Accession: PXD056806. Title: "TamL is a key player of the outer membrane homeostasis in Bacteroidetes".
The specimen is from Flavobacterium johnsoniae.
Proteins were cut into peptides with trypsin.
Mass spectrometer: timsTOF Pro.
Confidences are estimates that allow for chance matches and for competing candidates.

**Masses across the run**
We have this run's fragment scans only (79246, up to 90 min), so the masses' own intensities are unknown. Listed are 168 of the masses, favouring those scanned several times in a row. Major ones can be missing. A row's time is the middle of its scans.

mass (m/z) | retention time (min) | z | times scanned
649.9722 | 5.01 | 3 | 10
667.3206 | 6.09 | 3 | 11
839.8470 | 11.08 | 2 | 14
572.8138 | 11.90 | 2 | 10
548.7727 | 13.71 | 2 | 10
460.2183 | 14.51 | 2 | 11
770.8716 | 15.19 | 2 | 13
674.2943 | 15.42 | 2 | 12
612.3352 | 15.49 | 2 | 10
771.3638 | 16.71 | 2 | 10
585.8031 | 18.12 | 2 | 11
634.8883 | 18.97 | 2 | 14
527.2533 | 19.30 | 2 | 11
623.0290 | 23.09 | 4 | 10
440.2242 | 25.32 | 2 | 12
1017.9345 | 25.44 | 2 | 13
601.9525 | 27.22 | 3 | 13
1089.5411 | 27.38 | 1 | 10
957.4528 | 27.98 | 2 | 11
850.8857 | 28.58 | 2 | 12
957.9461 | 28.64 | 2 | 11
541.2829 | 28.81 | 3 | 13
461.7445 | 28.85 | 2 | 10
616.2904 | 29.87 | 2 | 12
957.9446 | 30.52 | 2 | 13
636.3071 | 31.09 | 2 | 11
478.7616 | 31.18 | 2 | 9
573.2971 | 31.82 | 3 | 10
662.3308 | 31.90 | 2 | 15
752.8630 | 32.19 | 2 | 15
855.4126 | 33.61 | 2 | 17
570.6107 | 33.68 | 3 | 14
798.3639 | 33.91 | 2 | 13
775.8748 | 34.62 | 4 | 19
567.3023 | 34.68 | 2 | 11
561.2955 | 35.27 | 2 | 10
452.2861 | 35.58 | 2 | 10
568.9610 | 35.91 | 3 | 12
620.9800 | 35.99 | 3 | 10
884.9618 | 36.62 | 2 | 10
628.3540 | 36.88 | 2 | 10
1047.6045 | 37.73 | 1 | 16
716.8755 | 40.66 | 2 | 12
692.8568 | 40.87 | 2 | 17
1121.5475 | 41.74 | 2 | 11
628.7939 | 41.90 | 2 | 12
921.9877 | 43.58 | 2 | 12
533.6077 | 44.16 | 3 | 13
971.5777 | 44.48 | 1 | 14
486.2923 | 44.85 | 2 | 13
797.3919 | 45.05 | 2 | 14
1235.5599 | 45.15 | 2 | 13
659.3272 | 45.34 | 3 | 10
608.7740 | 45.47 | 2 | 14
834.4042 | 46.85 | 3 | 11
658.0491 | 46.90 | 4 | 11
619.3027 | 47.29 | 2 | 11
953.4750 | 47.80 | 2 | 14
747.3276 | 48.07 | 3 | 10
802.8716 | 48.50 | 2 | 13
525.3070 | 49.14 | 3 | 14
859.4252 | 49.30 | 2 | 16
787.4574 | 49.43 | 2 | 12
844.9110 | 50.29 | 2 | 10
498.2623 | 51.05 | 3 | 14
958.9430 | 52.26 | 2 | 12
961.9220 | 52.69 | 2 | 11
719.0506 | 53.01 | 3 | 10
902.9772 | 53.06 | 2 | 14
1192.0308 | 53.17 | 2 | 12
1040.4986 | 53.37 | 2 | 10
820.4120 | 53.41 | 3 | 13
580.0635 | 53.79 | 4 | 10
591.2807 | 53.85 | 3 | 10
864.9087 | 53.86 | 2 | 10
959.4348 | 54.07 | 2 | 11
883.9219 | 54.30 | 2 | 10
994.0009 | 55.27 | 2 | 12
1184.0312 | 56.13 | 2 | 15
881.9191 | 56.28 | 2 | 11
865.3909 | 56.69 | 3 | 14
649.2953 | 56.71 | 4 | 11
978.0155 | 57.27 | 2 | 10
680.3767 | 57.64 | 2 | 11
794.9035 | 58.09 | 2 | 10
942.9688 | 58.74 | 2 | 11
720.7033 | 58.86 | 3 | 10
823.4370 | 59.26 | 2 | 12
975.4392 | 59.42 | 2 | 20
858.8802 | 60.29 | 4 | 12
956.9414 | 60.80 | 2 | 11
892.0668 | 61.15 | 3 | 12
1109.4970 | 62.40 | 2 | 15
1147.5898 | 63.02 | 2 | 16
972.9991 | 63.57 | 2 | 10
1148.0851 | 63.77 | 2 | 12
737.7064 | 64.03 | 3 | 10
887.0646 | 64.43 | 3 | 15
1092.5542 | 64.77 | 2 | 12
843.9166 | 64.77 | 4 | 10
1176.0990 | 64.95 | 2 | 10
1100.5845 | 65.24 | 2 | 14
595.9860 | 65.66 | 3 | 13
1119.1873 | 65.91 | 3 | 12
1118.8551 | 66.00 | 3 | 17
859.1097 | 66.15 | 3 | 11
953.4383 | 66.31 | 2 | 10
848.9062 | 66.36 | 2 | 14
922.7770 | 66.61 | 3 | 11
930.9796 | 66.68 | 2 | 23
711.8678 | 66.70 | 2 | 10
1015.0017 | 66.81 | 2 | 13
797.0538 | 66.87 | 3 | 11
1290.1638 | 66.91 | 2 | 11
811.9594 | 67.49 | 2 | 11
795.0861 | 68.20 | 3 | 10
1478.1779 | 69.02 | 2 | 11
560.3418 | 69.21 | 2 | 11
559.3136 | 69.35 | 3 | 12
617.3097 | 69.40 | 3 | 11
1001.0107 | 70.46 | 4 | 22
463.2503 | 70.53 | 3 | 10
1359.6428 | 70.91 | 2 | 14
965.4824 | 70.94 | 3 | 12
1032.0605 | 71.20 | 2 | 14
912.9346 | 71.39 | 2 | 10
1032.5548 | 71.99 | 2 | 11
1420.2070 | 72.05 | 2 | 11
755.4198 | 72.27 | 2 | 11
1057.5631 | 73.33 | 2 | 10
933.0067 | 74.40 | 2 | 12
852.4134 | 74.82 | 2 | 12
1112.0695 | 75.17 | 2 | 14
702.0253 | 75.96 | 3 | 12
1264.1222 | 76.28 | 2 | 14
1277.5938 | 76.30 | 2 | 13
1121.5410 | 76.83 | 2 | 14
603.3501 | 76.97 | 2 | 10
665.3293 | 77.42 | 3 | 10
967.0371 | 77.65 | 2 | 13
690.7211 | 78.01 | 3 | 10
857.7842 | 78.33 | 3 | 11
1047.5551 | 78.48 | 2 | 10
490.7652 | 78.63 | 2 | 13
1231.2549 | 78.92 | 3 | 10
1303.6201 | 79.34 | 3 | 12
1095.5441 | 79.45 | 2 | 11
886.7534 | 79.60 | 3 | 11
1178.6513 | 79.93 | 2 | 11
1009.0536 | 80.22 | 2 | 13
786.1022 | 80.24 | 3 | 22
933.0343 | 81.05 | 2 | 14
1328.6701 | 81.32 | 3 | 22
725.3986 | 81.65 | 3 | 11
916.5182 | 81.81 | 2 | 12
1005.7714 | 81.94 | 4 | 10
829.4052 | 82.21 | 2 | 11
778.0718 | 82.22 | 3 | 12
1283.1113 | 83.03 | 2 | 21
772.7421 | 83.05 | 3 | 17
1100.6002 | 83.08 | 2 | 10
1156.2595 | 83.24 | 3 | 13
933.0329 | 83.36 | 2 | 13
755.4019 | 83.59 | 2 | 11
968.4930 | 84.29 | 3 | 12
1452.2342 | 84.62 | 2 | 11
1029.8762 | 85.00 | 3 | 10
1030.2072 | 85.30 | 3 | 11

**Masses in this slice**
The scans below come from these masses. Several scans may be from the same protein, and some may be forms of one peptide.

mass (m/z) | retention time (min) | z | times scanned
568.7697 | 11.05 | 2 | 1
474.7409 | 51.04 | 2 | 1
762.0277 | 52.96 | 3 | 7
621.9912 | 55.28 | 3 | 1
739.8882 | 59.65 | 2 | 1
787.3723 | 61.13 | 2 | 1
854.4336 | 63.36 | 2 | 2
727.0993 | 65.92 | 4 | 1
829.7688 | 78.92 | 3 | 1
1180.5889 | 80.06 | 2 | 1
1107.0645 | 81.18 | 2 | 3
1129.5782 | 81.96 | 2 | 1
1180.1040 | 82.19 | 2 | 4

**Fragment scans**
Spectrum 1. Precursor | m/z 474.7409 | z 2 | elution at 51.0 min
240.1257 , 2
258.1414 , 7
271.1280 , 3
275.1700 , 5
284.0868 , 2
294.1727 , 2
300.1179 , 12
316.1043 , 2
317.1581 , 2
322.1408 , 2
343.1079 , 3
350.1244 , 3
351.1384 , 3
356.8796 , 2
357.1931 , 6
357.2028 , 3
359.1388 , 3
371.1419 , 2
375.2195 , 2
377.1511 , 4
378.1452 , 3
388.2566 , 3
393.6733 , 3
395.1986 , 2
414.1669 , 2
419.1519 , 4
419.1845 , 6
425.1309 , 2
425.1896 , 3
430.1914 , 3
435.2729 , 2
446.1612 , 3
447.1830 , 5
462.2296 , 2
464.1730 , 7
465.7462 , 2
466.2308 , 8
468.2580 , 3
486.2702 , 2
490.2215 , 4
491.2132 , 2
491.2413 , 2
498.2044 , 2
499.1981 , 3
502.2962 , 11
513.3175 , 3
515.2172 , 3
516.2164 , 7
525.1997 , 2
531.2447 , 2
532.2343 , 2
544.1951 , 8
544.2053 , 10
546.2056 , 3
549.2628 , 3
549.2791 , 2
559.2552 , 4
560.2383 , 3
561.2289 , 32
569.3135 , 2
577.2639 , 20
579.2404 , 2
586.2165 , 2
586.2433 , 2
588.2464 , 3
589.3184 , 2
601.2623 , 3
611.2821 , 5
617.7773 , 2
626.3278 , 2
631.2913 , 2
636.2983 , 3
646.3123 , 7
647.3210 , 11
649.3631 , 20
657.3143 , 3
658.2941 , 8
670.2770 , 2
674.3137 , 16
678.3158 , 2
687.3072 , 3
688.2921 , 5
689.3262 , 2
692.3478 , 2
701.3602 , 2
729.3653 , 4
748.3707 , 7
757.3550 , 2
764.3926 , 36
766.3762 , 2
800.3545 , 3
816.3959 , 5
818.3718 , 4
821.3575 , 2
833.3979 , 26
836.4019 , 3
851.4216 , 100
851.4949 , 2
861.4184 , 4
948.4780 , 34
Assignments: 275.17 (y2 +QK), 388.26 (y3 +L), 502.30 (y4 +N), 649.36 (y5 +F), 764.39 (y6 +D), 851.42 (y7 +S), 300.12 (b3 +PSD), 447.18 (b4 +F), 561.23 (b5 +N), 674.31 (b6 +L), 258.14 (y2-NH3), 544.21 (b5-NH3), 646.31 (a6), 466.23 (precursor-NH3++), 948.48 (precursor), 464.17 (int(SDFN))
Match: PSDFNLQK
Confidence: 99%
Close rivals: none in contention

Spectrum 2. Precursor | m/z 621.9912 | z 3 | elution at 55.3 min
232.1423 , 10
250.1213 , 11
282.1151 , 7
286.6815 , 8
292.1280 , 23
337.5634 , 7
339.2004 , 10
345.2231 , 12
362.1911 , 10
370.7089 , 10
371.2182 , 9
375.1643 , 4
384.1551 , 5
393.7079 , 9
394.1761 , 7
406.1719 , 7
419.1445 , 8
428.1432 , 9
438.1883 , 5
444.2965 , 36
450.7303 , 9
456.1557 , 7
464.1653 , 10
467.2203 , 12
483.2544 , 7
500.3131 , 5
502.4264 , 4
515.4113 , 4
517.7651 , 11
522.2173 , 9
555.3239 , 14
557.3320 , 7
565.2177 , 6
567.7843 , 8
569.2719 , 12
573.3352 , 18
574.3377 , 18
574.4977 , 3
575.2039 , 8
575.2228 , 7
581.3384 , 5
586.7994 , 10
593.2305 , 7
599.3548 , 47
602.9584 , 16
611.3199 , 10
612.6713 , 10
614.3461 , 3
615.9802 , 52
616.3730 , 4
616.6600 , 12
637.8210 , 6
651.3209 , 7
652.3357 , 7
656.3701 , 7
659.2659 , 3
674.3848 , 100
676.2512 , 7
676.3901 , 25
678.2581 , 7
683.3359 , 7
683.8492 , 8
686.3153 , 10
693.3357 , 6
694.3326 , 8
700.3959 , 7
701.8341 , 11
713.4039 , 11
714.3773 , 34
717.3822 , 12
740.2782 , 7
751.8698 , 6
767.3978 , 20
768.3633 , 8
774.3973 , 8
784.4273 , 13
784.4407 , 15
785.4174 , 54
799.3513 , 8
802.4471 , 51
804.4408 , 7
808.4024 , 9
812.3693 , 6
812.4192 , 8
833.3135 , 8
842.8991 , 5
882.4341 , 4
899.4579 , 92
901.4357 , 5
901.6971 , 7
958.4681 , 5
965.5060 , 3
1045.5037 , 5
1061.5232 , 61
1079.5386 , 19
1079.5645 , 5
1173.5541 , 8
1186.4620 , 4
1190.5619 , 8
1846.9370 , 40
Assignments: 232.14 (y2 +GR), 345.22 (y3 +L), 444.30 (y4 +V), 573.34 (y5 +E), 674.38 (y6 +T), 802.45 (y7 +Q), 965.51 (y8 +Y), 483.25 (y8++), 1079.54 (y9 +N), 599.35 (b5), 714.38 (b6 +N[Deamidated]), 785.42 (b7 +A), 899.46 (b8 +N), 1190.56 (b10 +YQ), 555.32 (y5-H2O), 656.37 (y6-H2O), 784.43 (y7-H2O), 1061.52 (y9-H2O), 581.34 (b5-H2O), 767.40 (b7-H2O), 882.43 (b8-NH3), 1045.50 (b9-NH3), 1173.55 (b10-NH3), 586.80 (b10-H2O++), 701.83 (b12-H2O++), 751.87 (b13-NH3++), 808.40 (b14-NH3++), 615.98 (precursor-H2O+++), 292.13 (int(YQ)), 406.17 (int(NYQ)), 522.22 (int(YQTE))
Match: RLDITN[Deamidated]ANYQTEVLGR
Confidence: 90%
Close rivals: none in contention

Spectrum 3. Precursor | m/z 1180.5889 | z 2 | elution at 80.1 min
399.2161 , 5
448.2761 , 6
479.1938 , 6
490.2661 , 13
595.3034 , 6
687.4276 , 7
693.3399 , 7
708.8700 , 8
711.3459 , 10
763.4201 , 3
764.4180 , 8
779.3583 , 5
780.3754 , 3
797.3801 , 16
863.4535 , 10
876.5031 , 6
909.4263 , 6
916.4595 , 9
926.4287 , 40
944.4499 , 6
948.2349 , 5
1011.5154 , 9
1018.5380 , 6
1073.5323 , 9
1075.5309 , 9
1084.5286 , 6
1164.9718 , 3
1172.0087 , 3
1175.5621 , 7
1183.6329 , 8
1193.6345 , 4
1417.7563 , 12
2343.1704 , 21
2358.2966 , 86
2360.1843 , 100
Assignments: 448.28 (y4), 763.42 (y7 +N[Deamidated]SI), 876.50 (y8 +I), 708.87 (y12++), 1073.53 (y18++), 490.27 (b4), 797.38 (b7 +GYS), 944.45 (b8 +F), 916.46 (a8), 2360.18 (precursor)
Match: TIQFGYSFPQEWIN[Deamidated]SISLTK
Confidence: 85%
Close rivals: none of these 15%

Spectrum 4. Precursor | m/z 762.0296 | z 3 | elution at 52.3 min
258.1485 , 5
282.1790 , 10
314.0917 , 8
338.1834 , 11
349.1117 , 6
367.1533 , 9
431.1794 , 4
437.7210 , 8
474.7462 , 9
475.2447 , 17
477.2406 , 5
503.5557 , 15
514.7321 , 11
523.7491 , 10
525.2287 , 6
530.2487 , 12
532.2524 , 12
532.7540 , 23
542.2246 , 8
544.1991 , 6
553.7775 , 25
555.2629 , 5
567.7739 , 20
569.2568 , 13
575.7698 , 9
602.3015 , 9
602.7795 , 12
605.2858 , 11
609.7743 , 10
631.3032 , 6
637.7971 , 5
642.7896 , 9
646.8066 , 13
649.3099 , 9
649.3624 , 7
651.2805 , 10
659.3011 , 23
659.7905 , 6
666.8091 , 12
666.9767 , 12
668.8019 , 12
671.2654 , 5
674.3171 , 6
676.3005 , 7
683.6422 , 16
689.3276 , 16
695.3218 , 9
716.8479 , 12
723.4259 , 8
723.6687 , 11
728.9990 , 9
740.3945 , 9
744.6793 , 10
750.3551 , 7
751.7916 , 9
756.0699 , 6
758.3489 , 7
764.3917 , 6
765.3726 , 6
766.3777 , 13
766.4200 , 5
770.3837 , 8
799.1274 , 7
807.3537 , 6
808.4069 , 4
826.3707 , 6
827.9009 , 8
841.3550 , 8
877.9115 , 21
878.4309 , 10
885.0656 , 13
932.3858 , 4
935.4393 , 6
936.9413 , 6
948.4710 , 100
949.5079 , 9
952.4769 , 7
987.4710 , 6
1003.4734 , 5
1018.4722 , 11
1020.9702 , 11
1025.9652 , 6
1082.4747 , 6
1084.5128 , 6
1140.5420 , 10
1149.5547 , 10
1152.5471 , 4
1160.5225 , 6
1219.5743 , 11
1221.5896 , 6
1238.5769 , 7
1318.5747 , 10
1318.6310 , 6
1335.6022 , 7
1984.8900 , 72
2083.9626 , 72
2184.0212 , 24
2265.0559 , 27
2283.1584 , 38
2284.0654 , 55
Assignments: 649.36 (y5), 764.39 (y6 +D), 948.47 (y8 +PS), 474.75 (y8++), 532.25 (y9++ +N[Deamidated]), 575.77 (y10++ +S), 649.31 (y11++ +F), 770.38 (y13++ +KN), 877.91 (y15++ +TN), 935.44 (y16++ +D), 1984.89 (y17 +D), 2083.96 (y18 +V), 695.32 (y18+++), 530.25 (b5), 631.30 (b6 +T), 987.47 (b9 +NKN), 567.77 (b10++ +F), 1221.59 (b11 +S), 668.80 (b12++ +N[Deamidated]), 258.15 (y2-NH3), 523.75 (y9-NH3++), 1084.51 (y19-NH3++), 282.18 (b3-H2O), 602.78 (b11-NH3++), 1318.57 (b12-H2O), 659.79 (b12-H2O++), 2284.07 (precursor), 431.18 (int(TVDD)), 674.32 (int(PSDFNL))
Match: VTVDDTNKNFSN[Deamidated]PSDFNLQK
Confidence: 98%
Close rivals: none in contention

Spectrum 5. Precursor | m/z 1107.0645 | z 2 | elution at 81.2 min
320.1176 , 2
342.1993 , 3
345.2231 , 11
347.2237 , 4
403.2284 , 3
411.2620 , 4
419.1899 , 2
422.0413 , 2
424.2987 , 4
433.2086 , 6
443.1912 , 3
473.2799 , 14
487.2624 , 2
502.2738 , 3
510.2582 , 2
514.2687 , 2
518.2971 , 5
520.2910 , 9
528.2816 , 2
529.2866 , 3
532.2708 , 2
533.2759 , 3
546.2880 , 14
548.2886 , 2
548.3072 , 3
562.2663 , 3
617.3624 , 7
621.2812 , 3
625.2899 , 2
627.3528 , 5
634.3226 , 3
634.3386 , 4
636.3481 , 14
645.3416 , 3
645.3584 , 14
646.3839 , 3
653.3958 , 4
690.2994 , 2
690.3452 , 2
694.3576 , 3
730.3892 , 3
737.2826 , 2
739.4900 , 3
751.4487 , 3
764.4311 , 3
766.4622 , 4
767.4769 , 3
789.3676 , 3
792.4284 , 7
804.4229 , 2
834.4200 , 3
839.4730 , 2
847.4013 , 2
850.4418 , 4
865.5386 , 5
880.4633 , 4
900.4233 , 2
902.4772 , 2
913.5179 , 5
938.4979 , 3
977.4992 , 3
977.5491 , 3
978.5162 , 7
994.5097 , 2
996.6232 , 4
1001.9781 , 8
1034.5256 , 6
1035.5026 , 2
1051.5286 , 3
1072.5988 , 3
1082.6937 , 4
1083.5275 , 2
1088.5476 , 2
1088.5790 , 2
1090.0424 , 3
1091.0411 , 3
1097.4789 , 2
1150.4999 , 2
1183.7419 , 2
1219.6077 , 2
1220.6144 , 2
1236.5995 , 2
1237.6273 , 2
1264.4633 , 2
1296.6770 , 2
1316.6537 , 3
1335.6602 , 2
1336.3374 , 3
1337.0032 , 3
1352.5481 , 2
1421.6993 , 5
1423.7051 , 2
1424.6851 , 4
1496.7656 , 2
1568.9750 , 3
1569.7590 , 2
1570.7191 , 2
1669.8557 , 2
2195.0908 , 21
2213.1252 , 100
Assignments: 345.22 (y3 +GLR), 473.28 (y4 +Q), 636.35 (y5 +Y), 880.46 (y7 +MI), 994.51 (y8 +N), 1051.53 (y9 +G), 1236.60 (y12 +GAG), 1421.70 (y14 +GQ), 834.42 (y16++ +VF), 433.21 (b4), 546.29 (b5 +L), 645.36 (b6 +V), 792.43 (b7 +F), 977.50 (b9 +GQ), 1034.53 (b10 +G), 1219.61 (b13 +AGG), 528.28 (b5-H2O), 627.35 (b6-H2O), 1088.55 (b11-NH3), 518.30 (a5), 617.36 (a6), 764.43 (a7), 342.20 (int(DLL)), 1220.61 (b13 isotope)
Match: GFDLLVFGQGAGGNMIYQGLR
Confidence: 99%
Close rivals: none in contention

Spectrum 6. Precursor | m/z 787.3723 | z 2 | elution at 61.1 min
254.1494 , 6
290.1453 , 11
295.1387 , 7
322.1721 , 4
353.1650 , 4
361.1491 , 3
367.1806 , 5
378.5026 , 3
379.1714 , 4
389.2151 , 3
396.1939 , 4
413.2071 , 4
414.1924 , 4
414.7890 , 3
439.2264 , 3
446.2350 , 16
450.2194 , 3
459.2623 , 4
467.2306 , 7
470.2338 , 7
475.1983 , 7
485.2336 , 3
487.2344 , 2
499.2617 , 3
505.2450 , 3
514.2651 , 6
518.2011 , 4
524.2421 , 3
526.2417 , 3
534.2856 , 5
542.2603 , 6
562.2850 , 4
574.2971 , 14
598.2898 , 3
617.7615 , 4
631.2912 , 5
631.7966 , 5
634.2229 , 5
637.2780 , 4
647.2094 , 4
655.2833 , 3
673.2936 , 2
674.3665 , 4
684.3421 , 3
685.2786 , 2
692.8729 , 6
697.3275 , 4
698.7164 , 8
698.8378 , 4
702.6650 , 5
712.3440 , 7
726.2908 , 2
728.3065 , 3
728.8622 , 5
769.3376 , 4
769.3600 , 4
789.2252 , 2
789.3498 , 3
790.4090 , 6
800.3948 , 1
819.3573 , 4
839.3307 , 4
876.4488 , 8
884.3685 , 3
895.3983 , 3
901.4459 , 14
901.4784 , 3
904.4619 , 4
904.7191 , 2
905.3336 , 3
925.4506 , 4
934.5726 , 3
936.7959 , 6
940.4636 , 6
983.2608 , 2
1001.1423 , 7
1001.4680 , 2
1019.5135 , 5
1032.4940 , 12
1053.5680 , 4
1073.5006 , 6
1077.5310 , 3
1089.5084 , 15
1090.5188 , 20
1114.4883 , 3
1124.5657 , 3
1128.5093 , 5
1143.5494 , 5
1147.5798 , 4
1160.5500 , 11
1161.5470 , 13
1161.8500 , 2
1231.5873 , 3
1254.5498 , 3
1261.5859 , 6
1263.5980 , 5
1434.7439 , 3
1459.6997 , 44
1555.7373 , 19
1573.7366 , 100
Assignments: 290.15 (y2 +DR), 389.22 (y3 +V), 446.24 (y4 +G), 574.30 (y5 +Q), 901.45 (y8 +NNV), 1032.49 (y9 +M), 1089.51 (y10 +G), 1160.55 (y11 +A), 1261.59 (y12 +T), 631.29 (y12++), 1459.70 (y14 +PT), 414.19 (b5), 485.23 (b6 +A), 542.26 (b7 +G), 673.29 (b8 +M), 1128.51 (b12), 295.14 (b4-H2O), 396.19 (b5-H2O), 467.23 (b6-H2O), 524.24 (b7-H2O), 655.28 (b8-H2O), 769.34 (b9-H2O), 884.37 (b10-NH3), 514.27 (a7), 1573.74 (precursor), 631.80 (y12++ isotope), 1090.52 (y10 isotope), 1161.55 (y11 isotope)
Match: GGPTTAGMNNVQGVDR
Confidence: 99%
Close rivals: none in contention

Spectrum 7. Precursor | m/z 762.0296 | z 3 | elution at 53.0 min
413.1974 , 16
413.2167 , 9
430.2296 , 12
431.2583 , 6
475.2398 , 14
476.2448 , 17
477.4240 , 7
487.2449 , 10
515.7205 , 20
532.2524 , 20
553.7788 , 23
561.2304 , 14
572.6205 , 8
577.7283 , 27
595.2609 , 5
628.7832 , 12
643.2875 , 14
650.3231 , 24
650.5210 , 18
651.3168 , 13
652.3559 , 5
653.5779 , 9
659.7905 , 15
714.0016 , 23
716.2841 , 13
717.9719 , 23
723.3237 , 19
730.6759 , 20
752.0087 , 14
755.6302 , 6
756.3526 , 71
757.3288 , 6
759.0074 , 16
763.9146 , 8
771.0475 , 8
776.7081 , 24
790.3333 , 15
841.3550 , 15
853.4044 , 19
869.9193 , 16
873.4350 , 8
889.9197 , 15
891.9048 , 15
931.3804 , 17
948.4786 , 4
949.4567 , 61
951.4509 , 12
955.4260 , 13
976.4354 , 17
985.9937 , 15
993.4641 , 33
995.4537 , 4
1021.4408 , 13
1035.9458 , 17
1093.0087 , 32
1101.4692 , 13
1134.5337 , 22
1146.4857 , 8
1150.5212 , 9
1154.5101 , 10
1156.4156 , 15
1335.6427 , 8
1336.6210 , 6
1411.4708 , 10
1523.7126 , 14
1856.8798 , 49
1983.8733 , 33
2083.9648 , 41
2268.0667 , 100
Assignments: 949.46 (y8), 475.24 (y8++), 532.25 (y9++ +N), 1150.52 (y10 +S), 2083.96 (y18), 1093.01 (y19++ +T), 873.44 (b8), 1134.53 (b10 +NF), 1335.64 (b12 +SN), 659.79 (b12-NH3++), 756.35 (precursor-NH3+++)
Match: VTVDDTNKNFSNPSDFN[Deamidated]LQK
Confidence: 25%
Close rivals: VTVDDTNKNFSNPSDFNLQ[Deamidated]K 20%; none of these 55%
These differ only in where the modification sits.

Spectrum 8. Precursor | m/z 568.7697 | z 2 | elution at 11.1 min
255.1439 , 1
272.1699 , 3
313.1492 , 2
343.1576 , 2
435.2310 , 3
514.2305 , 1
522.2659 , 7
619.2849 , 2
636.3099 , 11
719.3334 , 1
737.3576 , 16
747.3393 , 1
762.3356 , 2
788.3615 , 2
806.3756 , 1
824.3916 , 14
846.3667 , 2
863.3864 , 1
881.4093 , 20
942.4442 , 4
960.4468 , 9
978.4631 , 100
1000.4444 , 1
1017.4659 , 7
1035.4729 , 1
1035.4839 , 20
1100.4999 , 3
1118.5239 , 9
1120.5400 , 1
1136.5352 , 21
Assignments: 272.17 (y2 +PR), 435.23 (y3 +Y), 522.27 (y4 +S), 636.31 (y5 +N), 737.36 (y6 +T), 824.39 (y7 +S), 881.41 (y8 +G), 978.46 (y9 +P), 1035.48 (y10 +G), 313.15 (b4), 255.14 (y2-NH3), 619.28 (y5-NH3), 806.38 (y7-H2O), 960.45 (y9-H2O), 1017.47 (y10-H2O), 1136.54 (precursor), 343.16 (int(PGST))
Match: TGPGSTNSYPR
Confidence: 99%
Close rivals: none in contention

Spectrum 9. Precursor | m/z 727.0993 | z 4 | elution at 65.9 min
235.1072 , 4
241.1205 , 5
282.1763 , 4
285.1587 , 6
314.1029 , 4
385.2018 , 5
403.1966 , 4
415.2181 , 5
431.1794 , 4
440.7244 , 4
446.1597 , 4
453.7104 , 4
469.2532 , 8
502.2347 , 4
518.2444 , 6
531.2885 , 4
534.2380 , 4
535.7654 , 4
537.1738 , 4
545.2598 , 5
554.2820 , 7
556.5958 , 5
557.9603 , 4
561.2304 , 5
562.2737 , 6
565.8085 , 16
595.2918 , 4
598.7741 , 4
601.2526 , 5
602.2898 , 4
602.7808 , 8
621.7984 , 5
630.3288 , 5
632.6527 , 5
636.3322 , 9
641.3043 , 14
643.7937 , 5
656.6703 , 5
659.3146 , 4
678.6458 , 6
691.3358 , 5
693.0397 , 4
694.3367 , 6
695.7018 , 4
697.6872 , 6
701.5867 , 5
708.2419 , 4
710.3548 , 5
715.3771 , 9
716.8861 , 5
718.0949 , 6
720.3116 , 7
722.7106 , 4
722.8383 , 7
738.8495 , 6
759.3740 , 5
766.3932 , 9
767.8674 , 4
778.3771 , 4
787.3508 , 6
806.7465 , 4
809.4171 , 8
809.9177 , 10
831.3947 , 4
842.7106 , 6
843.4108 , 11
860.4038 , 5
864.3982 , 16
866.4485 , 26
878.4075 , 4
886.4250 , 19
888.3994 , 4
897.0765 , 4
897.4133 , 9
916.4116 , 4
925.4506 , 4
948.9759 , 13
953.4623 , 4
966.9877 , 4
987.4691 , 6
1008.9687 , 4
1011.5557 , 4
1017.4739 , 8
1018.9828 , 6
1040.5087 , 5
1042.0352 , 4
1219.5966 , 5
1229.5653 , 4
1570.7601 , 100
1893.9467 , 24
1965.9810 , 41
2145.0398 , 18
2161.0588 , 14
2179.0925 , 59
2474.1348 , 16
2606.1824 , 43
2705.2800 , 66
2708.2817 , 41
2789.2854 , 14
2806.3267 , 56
Compared with scan 4, this peptide measures about 621.30 Da heavier. Shared peaks include that scan's b9. Moved by the same mass, divided by the ion's charge: that scan's y10++ to 886.43 (y15++ here), y17 to 2606.18 (y22 here), y18 to 2705.28 (y23 here).
Assignments: 469.25 (y3 +FFR), 641.30 (y5 +GD), 385.20 (y6++ +K), 636.33 (y10++), 1570.76 (y13 +PSD), 562.27 (y14+++ +N), 886.43 (y15++ +S), 2161.06 (y18 +KNF), 2606.18 (y22), 2705.28 (y23 +V), 2806.33 (y24 +T), 415.22 (b4), 987.47 (b9), 440.72 (y7-NH3++), 554.28 (y9-NH3++), 2474.13 (y21-NH3), 2789.29 (y24-NH3), 282.18 (b3-H2O), 602.29 (b11-H2O++), 602.78 (b11-NH3++), 659.31 (b12-H2O++), 722.84 (precursor-NH3++++), 235.11 (int(FS)), 431.18 (int(TVDD)), 561.23 (int(PSDFN))
Match: VTVDDTNKNFSNPSDFNLQKGDFFR
Confidence: 99%
Close rivals: none in contention

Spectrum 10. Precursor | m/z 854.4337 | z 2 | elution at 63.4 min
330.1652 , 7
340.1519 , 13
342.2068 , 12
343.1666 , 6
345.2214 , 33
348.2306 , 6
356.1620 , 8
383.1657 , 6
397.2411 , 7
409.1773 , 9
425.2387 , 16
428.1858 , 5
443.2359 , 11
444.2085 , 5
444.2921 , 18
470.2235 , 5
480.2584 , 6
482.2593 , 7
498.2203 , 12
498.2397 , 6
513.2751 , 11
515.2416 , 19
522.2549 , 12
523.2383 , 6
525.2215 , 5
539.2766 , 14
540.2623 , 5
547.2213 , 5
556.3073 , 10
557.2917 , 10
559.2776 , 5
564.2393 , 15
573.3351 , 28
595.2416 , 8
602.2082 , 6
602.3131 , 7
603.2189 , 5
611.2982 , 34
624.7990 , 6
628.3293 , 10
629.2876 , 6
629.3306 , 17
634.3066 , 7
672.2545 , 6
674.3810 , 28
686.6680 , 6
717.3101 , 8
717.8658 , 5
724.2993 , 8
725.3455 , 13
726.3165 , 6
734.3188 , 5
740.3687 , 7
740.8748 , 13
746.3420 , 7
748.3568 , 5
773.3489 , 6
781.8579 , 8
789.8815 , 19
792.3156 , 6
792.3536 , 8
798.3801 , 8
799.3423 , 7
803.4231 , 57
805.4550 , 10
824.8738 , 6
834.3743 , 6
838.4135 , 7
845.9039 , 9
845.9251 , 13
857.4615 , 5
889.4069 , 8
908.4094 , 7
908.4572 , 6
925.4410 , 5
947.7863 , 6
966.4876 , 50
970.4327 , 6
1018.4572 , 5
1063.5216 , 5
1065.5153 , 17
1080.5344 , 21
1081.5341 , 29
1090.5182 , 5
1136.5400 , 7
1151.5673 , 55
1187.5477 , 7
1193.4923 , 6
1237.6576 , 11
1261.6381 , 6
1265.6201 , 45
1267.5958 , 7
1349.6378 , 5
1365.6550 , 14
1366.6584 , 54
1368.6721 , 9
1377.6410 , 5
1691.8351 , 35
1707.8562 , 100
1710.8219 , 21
Against scan 2, this peptide measures about 156.10 Da lighter. Recurring here: scan 2's y3, y4, y5 and y6.
Assignments: 345.22 (y3 +LGR), 444.29 (y4 +V), 573.34 (y5 +E), 674.38 (y6 +T), 803.42 (y7 +Q[Deamidated]), 966.49 (y8 +Y), 1080.53 (y9 +N), 1151.57 (y10 +A), 1265.62 (y11 +N), 1366.66 (y12 +T), 740.37 (y13++ +I), 557.29 (b5), 628.33 (b6 +A), 556.31 (y5-NH3), 624.80 (y11-NH3++), 1349.64 (y12-NH3), 425.24 (b4-H2O), 539.28 (b5-H2O), 540.26 (b5-NH3), 611.30 (b6-NH3), 725.35 (b7-NH3), 1707.86 (precursor), 330.17 (int(DIT)), 444.21 (int(DITN))
Match: LDITNANYQ[Deamidated]TEVLGR
Confidence: 99%
Close rivals: none in contention

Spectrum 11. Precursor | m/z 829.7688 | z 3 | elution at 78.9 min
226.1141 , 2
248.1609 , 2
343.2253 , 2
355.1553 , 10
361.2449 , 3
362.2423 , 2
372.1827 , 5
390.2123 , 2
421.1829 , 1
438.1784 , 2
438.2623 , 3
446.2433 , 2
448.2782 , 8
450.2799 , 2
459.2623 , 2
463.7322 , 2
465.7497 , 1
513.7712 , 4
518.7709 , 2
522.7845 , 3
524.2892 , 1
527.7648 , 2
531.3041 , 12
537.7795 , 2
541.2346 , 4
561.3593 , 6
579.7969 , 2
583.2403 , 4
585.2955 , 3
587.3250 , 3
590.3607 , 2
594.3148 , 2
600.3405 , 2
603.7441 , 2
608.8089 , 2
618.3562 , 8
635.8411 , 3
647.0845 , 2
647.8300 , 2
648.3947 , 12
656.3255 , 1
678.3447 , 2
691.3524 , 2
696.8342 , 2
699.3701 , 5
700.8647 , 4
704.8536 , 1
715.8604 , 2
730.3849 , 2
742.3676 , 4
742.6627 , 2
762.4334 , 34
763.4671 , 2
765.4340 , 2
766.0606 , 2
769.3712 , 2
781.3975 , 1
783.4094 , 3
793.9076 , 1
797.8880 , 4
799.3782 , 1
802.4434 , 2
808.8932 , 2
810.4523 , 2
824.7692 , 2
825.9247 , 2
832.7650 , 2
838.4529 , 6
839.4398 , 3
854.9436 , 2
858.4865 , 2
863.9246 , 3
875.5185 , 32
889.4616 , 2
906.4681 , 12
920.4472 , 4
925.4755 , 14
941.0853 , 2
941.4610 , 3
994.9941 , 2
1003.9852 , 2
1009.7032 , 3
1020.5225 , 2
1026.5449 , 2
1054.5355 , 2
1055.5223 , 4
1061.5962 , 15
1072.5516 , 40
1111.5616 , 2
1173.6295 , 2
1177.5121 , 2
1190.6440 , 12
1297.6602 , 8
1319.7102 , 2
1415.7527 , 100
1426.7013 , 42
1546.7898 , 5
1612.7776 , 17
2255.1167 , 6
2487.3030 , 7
Assignments: 248.16 (y2 +TK), 361.24 (y3 +L), 448.28 (y4 +S), 561.36 (y5 +I), 648.39 (y6 +S), 762.43 (y7 +N), 875.52 (y8 +I), 438.26 (y8++), 1061.60 (y9 +W), 531.30 (y9++), 1190.64 (y10 +E), 1415.75 (y12 +PQ), 618.36 (b5), 838.45 (b7 +GY), 925.48 (b8 +S), 1072.55 (b9 +F), 585.30 (b10++ +P), 1297.66 (b11 +Q), 1426.70 (b12 +E), 1612.78 (b13 +W), 920.45 (b15++ +IN), 1020.52 (b17++ +SI), 858.49 (y8-NH3), 522.78 (y9-NH3++), 1173.63 (y10-NH3), 699.37 (y12-H2O++), 600.34 (b5-H2O), 1054.54 (b9-H2O), 1055.52 (b9-NH3), 527.76 (b9-H2O++), 704.85 (b12-H2O++), 797.89 (b13-H2O++), 1111.56 (b19-H2O++), 810.45 (a7), 2487.30 (precursor), 446.24 (int(IQFG))
Match: KTIQFGYSFPQEWINSISLTK
Confidence: 99%
Close rivals: none in contention

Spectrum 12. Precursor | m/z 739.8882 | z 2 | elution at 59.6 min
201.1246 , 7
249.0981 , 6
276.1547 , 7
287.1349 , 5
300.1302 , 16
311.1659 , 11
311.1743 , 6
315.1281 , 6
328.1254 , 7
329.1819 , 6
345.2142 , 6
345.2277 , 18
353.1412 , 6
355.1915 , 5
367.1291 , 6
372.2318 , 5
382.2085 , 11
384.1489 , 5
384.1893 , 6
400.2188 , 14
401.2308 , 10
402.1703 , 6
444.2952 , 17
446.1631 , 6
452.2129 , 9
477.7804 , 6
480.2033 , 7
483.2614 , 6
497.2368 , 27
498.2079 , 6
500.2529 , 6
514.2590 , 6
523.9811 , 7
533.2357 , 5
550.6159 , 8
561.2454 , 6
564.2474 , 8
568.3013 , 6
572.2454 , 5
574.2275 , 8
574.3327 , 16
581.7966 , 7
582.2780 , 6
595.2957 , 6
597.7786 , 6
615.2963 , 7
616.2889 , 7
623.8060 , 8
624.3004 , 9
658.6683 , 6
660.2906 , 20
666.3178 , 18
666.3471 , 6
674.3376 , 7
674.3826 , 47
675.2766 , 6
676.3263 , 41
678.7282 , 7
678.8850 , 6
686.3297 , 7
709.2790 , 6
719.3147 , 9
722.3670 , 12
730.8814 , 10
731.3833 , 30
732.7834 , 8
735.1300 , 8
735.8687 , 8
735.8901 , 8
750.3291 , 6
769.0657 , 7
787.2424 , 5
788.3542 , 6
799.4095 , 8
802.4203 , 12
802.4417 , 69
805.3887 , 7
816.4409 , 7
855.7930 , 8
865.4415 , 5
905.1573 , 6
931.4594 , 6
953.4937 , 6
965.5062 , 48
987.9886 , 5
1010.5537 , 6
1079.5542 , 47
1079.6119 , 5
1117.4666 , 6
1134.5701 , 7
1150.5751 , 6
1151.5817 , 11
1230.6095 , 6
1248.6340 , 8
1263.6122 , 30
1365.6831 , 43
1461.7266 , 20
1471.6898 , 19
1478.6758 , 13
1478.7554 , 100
Relative to scan 10, this peptide measures about 229.09 Da lighter. The peaks in common include that scan's y3, y4 and y6.
Assignments: 345.23 (y3 +LGR), 444.30 (y4 +V), 674.38 (y6 +TE), 802.44 (y7 +Q), 965.51 (y8 +Y), 483.26 (y8++), 1079.55 (y9 +N), 1150.58 (y10 +A), 1365.68 (y12 +TN), 329.18 (b3 +ITN), 400.22 (b4 +A), 514.26 (b5 +N), 805.39 (b7 +YQ), 623.81 (y11-H2O++), 624.30 (y11-NH3++), 674.34 (y12-H2O++), 311.17 (b3-H2O), 382.21 (b4-H2O), 497.24 (b5-NH3), 660.29 (b6-NH3), 788.35 (b7-NH3), 1230.61 (b11-NH3), 730.88 (precursor-H2O++), 731.38 (precursor-NH3++), 1478.76 (precursor), 287.13 (int(TNA)), 300.13 (int(NAN))
Match: ITNANYQTEVLGR
Confidence: 99%
Close rivals: none in contention

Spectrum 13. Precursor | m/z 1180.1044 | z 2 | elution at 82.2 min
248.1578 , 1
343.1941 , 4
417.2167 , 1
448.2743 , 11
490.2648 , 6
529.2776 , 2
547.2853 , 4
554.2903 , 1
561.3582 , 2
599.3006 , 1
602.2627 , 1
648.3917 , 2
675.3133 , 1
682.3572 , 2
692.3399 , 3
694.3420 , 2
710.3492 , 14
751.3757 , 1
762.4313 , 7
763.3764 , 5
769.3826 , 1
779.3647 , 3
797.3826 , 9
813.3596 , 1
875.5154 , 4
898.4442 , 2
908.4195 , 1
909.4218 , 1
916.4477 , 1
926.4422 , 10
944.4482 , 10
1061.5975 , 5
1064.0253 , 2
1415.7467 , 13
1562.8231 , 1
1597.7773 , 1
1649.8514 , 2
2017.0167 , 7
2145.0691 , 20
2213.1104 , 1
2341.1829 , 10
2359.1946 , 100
Relative to scan 3, this peptide measures about 0.97 Da lighter. Recurring here: that scan's b4, b7, b8 and y4. Moved by the same mass: that scan's y8 to 875.52.
Assignments: 248.16 (y2 +TK), 448.27 (y4 +SL), 561.36 (y5 +I), 648.39 (y6 +S), 762.43 (y7 +N), 875.52 (y8 +I), 1061.60 (y9 +W), 1415.75 (y12 +PQE), 1562.82 (y13 +F), 1649.85 (y14 +S), 2017.02 (y17 +FGY), 2145.07 (y18 +Q), 343.19 (b3 +TIQ), 490.26 (b4 +F), 547.29 (b5 +G), 710.35 (b6 +Y), 797.38 (b7 +S), 944.45 (b8 +F), 1597.78 (b13), 2213.11 (b19), 898.44 (y15-NH3++), 1064.03 (y18-H2O++), 529.28 (b5-H2O), 692.34 (b6-H2O), 779.36 (b7-H2O), 926.44 (b8-H2O), 682.36 (a6), 769.38 (a7), 916.45 (a8), 2359.19 (precursor)
Match: TIQFGYSFPQEWINSISLTK
Confidence: 99%
Close rivals: none in contention

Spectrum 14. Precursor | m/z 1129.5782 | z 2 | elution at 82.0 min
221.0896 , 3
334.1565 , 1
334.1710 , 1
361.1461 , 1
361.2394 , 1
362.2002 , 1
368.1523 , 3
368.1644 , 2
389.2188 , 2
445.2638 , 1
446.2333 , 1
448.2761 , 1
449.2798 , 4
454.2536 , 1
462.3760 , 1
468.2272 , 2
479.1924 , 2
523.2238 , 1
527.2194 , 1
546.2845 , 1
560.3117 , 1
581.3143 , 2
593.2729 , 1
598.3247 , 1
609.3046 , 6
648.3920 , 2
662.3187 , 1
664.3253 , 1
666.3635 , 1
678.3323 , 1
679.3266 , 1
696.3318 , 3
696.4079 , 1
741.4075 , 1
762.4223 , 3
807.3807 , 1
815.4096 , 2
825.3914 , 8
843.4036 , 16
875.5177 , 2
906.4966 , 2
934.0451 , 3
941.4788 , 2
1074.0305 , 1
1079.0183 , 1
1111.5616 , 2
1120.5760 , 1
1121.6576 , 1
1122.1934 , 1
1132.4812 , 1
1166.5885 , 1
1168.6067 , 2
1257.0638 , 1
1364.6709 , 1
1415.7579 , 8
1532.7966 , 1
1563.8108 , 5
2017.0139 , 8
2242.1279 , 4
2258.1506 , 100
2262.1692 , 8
Relative to scan 13, this peptide measures about 101.05 Da lighter. Recurring here: that scan's y4, y6, y7, y8, y12 and y17. Moved by the same mass: scan 13's b4 to 389.22 (b3 here), b5 to 446.23 (b4 here), b6 to 609.30 (b5 here), b7 to 696.33 (b6 here), b8 to 843.40 (b7 here).
Assignments: 361.24 (y3 +LTK), 448.28 (y4 +S), 648.39 (y6 +SI), 762.42 (y7 +N), 875.52 (y8 +I), 1415.76 (y12), 2017.01 (y17), 389.22 (b3 +IQF), 446.23 (b4 +G), 609.30 (b5 +Y), 696.33 (b6 +S), 843.40 (b7 +F), 678.33 (b6-H2O), 825.39 (b7-H2O), 815.41 (a7), 1120.58 (precursor-H2O++), 2258.15 (precursor)
Match: IQFGYSFPQEWINSISLTK
Confidence: 99%
Close rivals: none in contention

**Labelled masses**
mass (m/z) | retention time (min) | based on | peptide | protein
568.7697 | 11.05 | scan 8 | TGPGSTNSYPR | TonB-linked outer membrane protein, SusC/RagA family (A0A1M5GE35)
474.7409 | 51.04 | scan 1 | PSDFNLQK | TonB-linked outer membrane protein, SusC/RagA family (A0A1M5GE35)
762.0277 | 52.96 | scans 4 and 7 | VTVDDTNKNFSN[Deamidated]PSDFNLQK | TonB-linked outer membrane protein, SusC/RagA family (A0A1M5GE35)
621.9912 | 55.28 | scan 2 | RLDITN[Deamidated]ANYQTEVLGR | TonB-linked outer membrane protein, SusC/RagA family (A0A1M5GE35)
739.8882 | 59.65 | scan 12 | ITNANYQTEVLGR | TonB-linked outer membrane protein, SusC/RagA family (A0A1M5GE35)
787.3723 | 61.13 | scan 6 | GGPTTAGMNNVQGVDR | TonB-linked outer membrane protein, SusC/RagA family (A0A1M5GE35)
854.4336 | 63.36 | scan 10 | LDITNANYQ[Deamidated]TEVLGR | TonB-linked outer membrane protein, SusC/RagA family (A0A1M5GE35)
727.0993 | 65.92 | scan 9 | VTVDDTNKNFSNPSDFNLQKGDFFR | TonB-linked outer membrane protein, SusC/RagA family (A0A1M5GE35)
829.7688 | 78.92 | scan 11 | KTIQFGYSFPQEWINSISLTK | TonB-linked outer membrane protein, SusC/RagA family (A0A1M5GE35)
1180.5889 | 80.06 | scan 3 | TIQFGYSFPQEWIN[Deamidated]SISLTK | TonB-linked outer membrane protein, SusC/RagA family (A0A1M5GE35)
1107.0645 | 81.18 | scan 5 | GFDLLVFGQGAGGNMIYQGLR | TonB-linked outer membrane protein, SusC/RagA family (A0A1M5GE35)
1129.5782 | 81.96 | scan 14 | IQFGYSFPQEWINSISLTK | TonB-linked outer membrane protein, SusC/RagA family (A0A1M5GE35)
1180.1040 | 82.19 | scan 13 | TIQFGYSFPQEWINSISLTK | TonB-linked outer membrane protein, SusC/RagA family (A0A1M5GE35)

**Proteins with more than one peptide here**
- Scans 1, 2, 3, 4, 5, 6, 8, 9, 10, 11, 12, 13 and 14: 12 peptides of TonB-linked outer membrane protein, SusC/RagA family (SAMN05444388_101374, A0A1M5GE35). These scans cover residues 898-934, 936-971, 973-993 and 1017-1032 of its 1049 residues. Scan 7 may belong here too.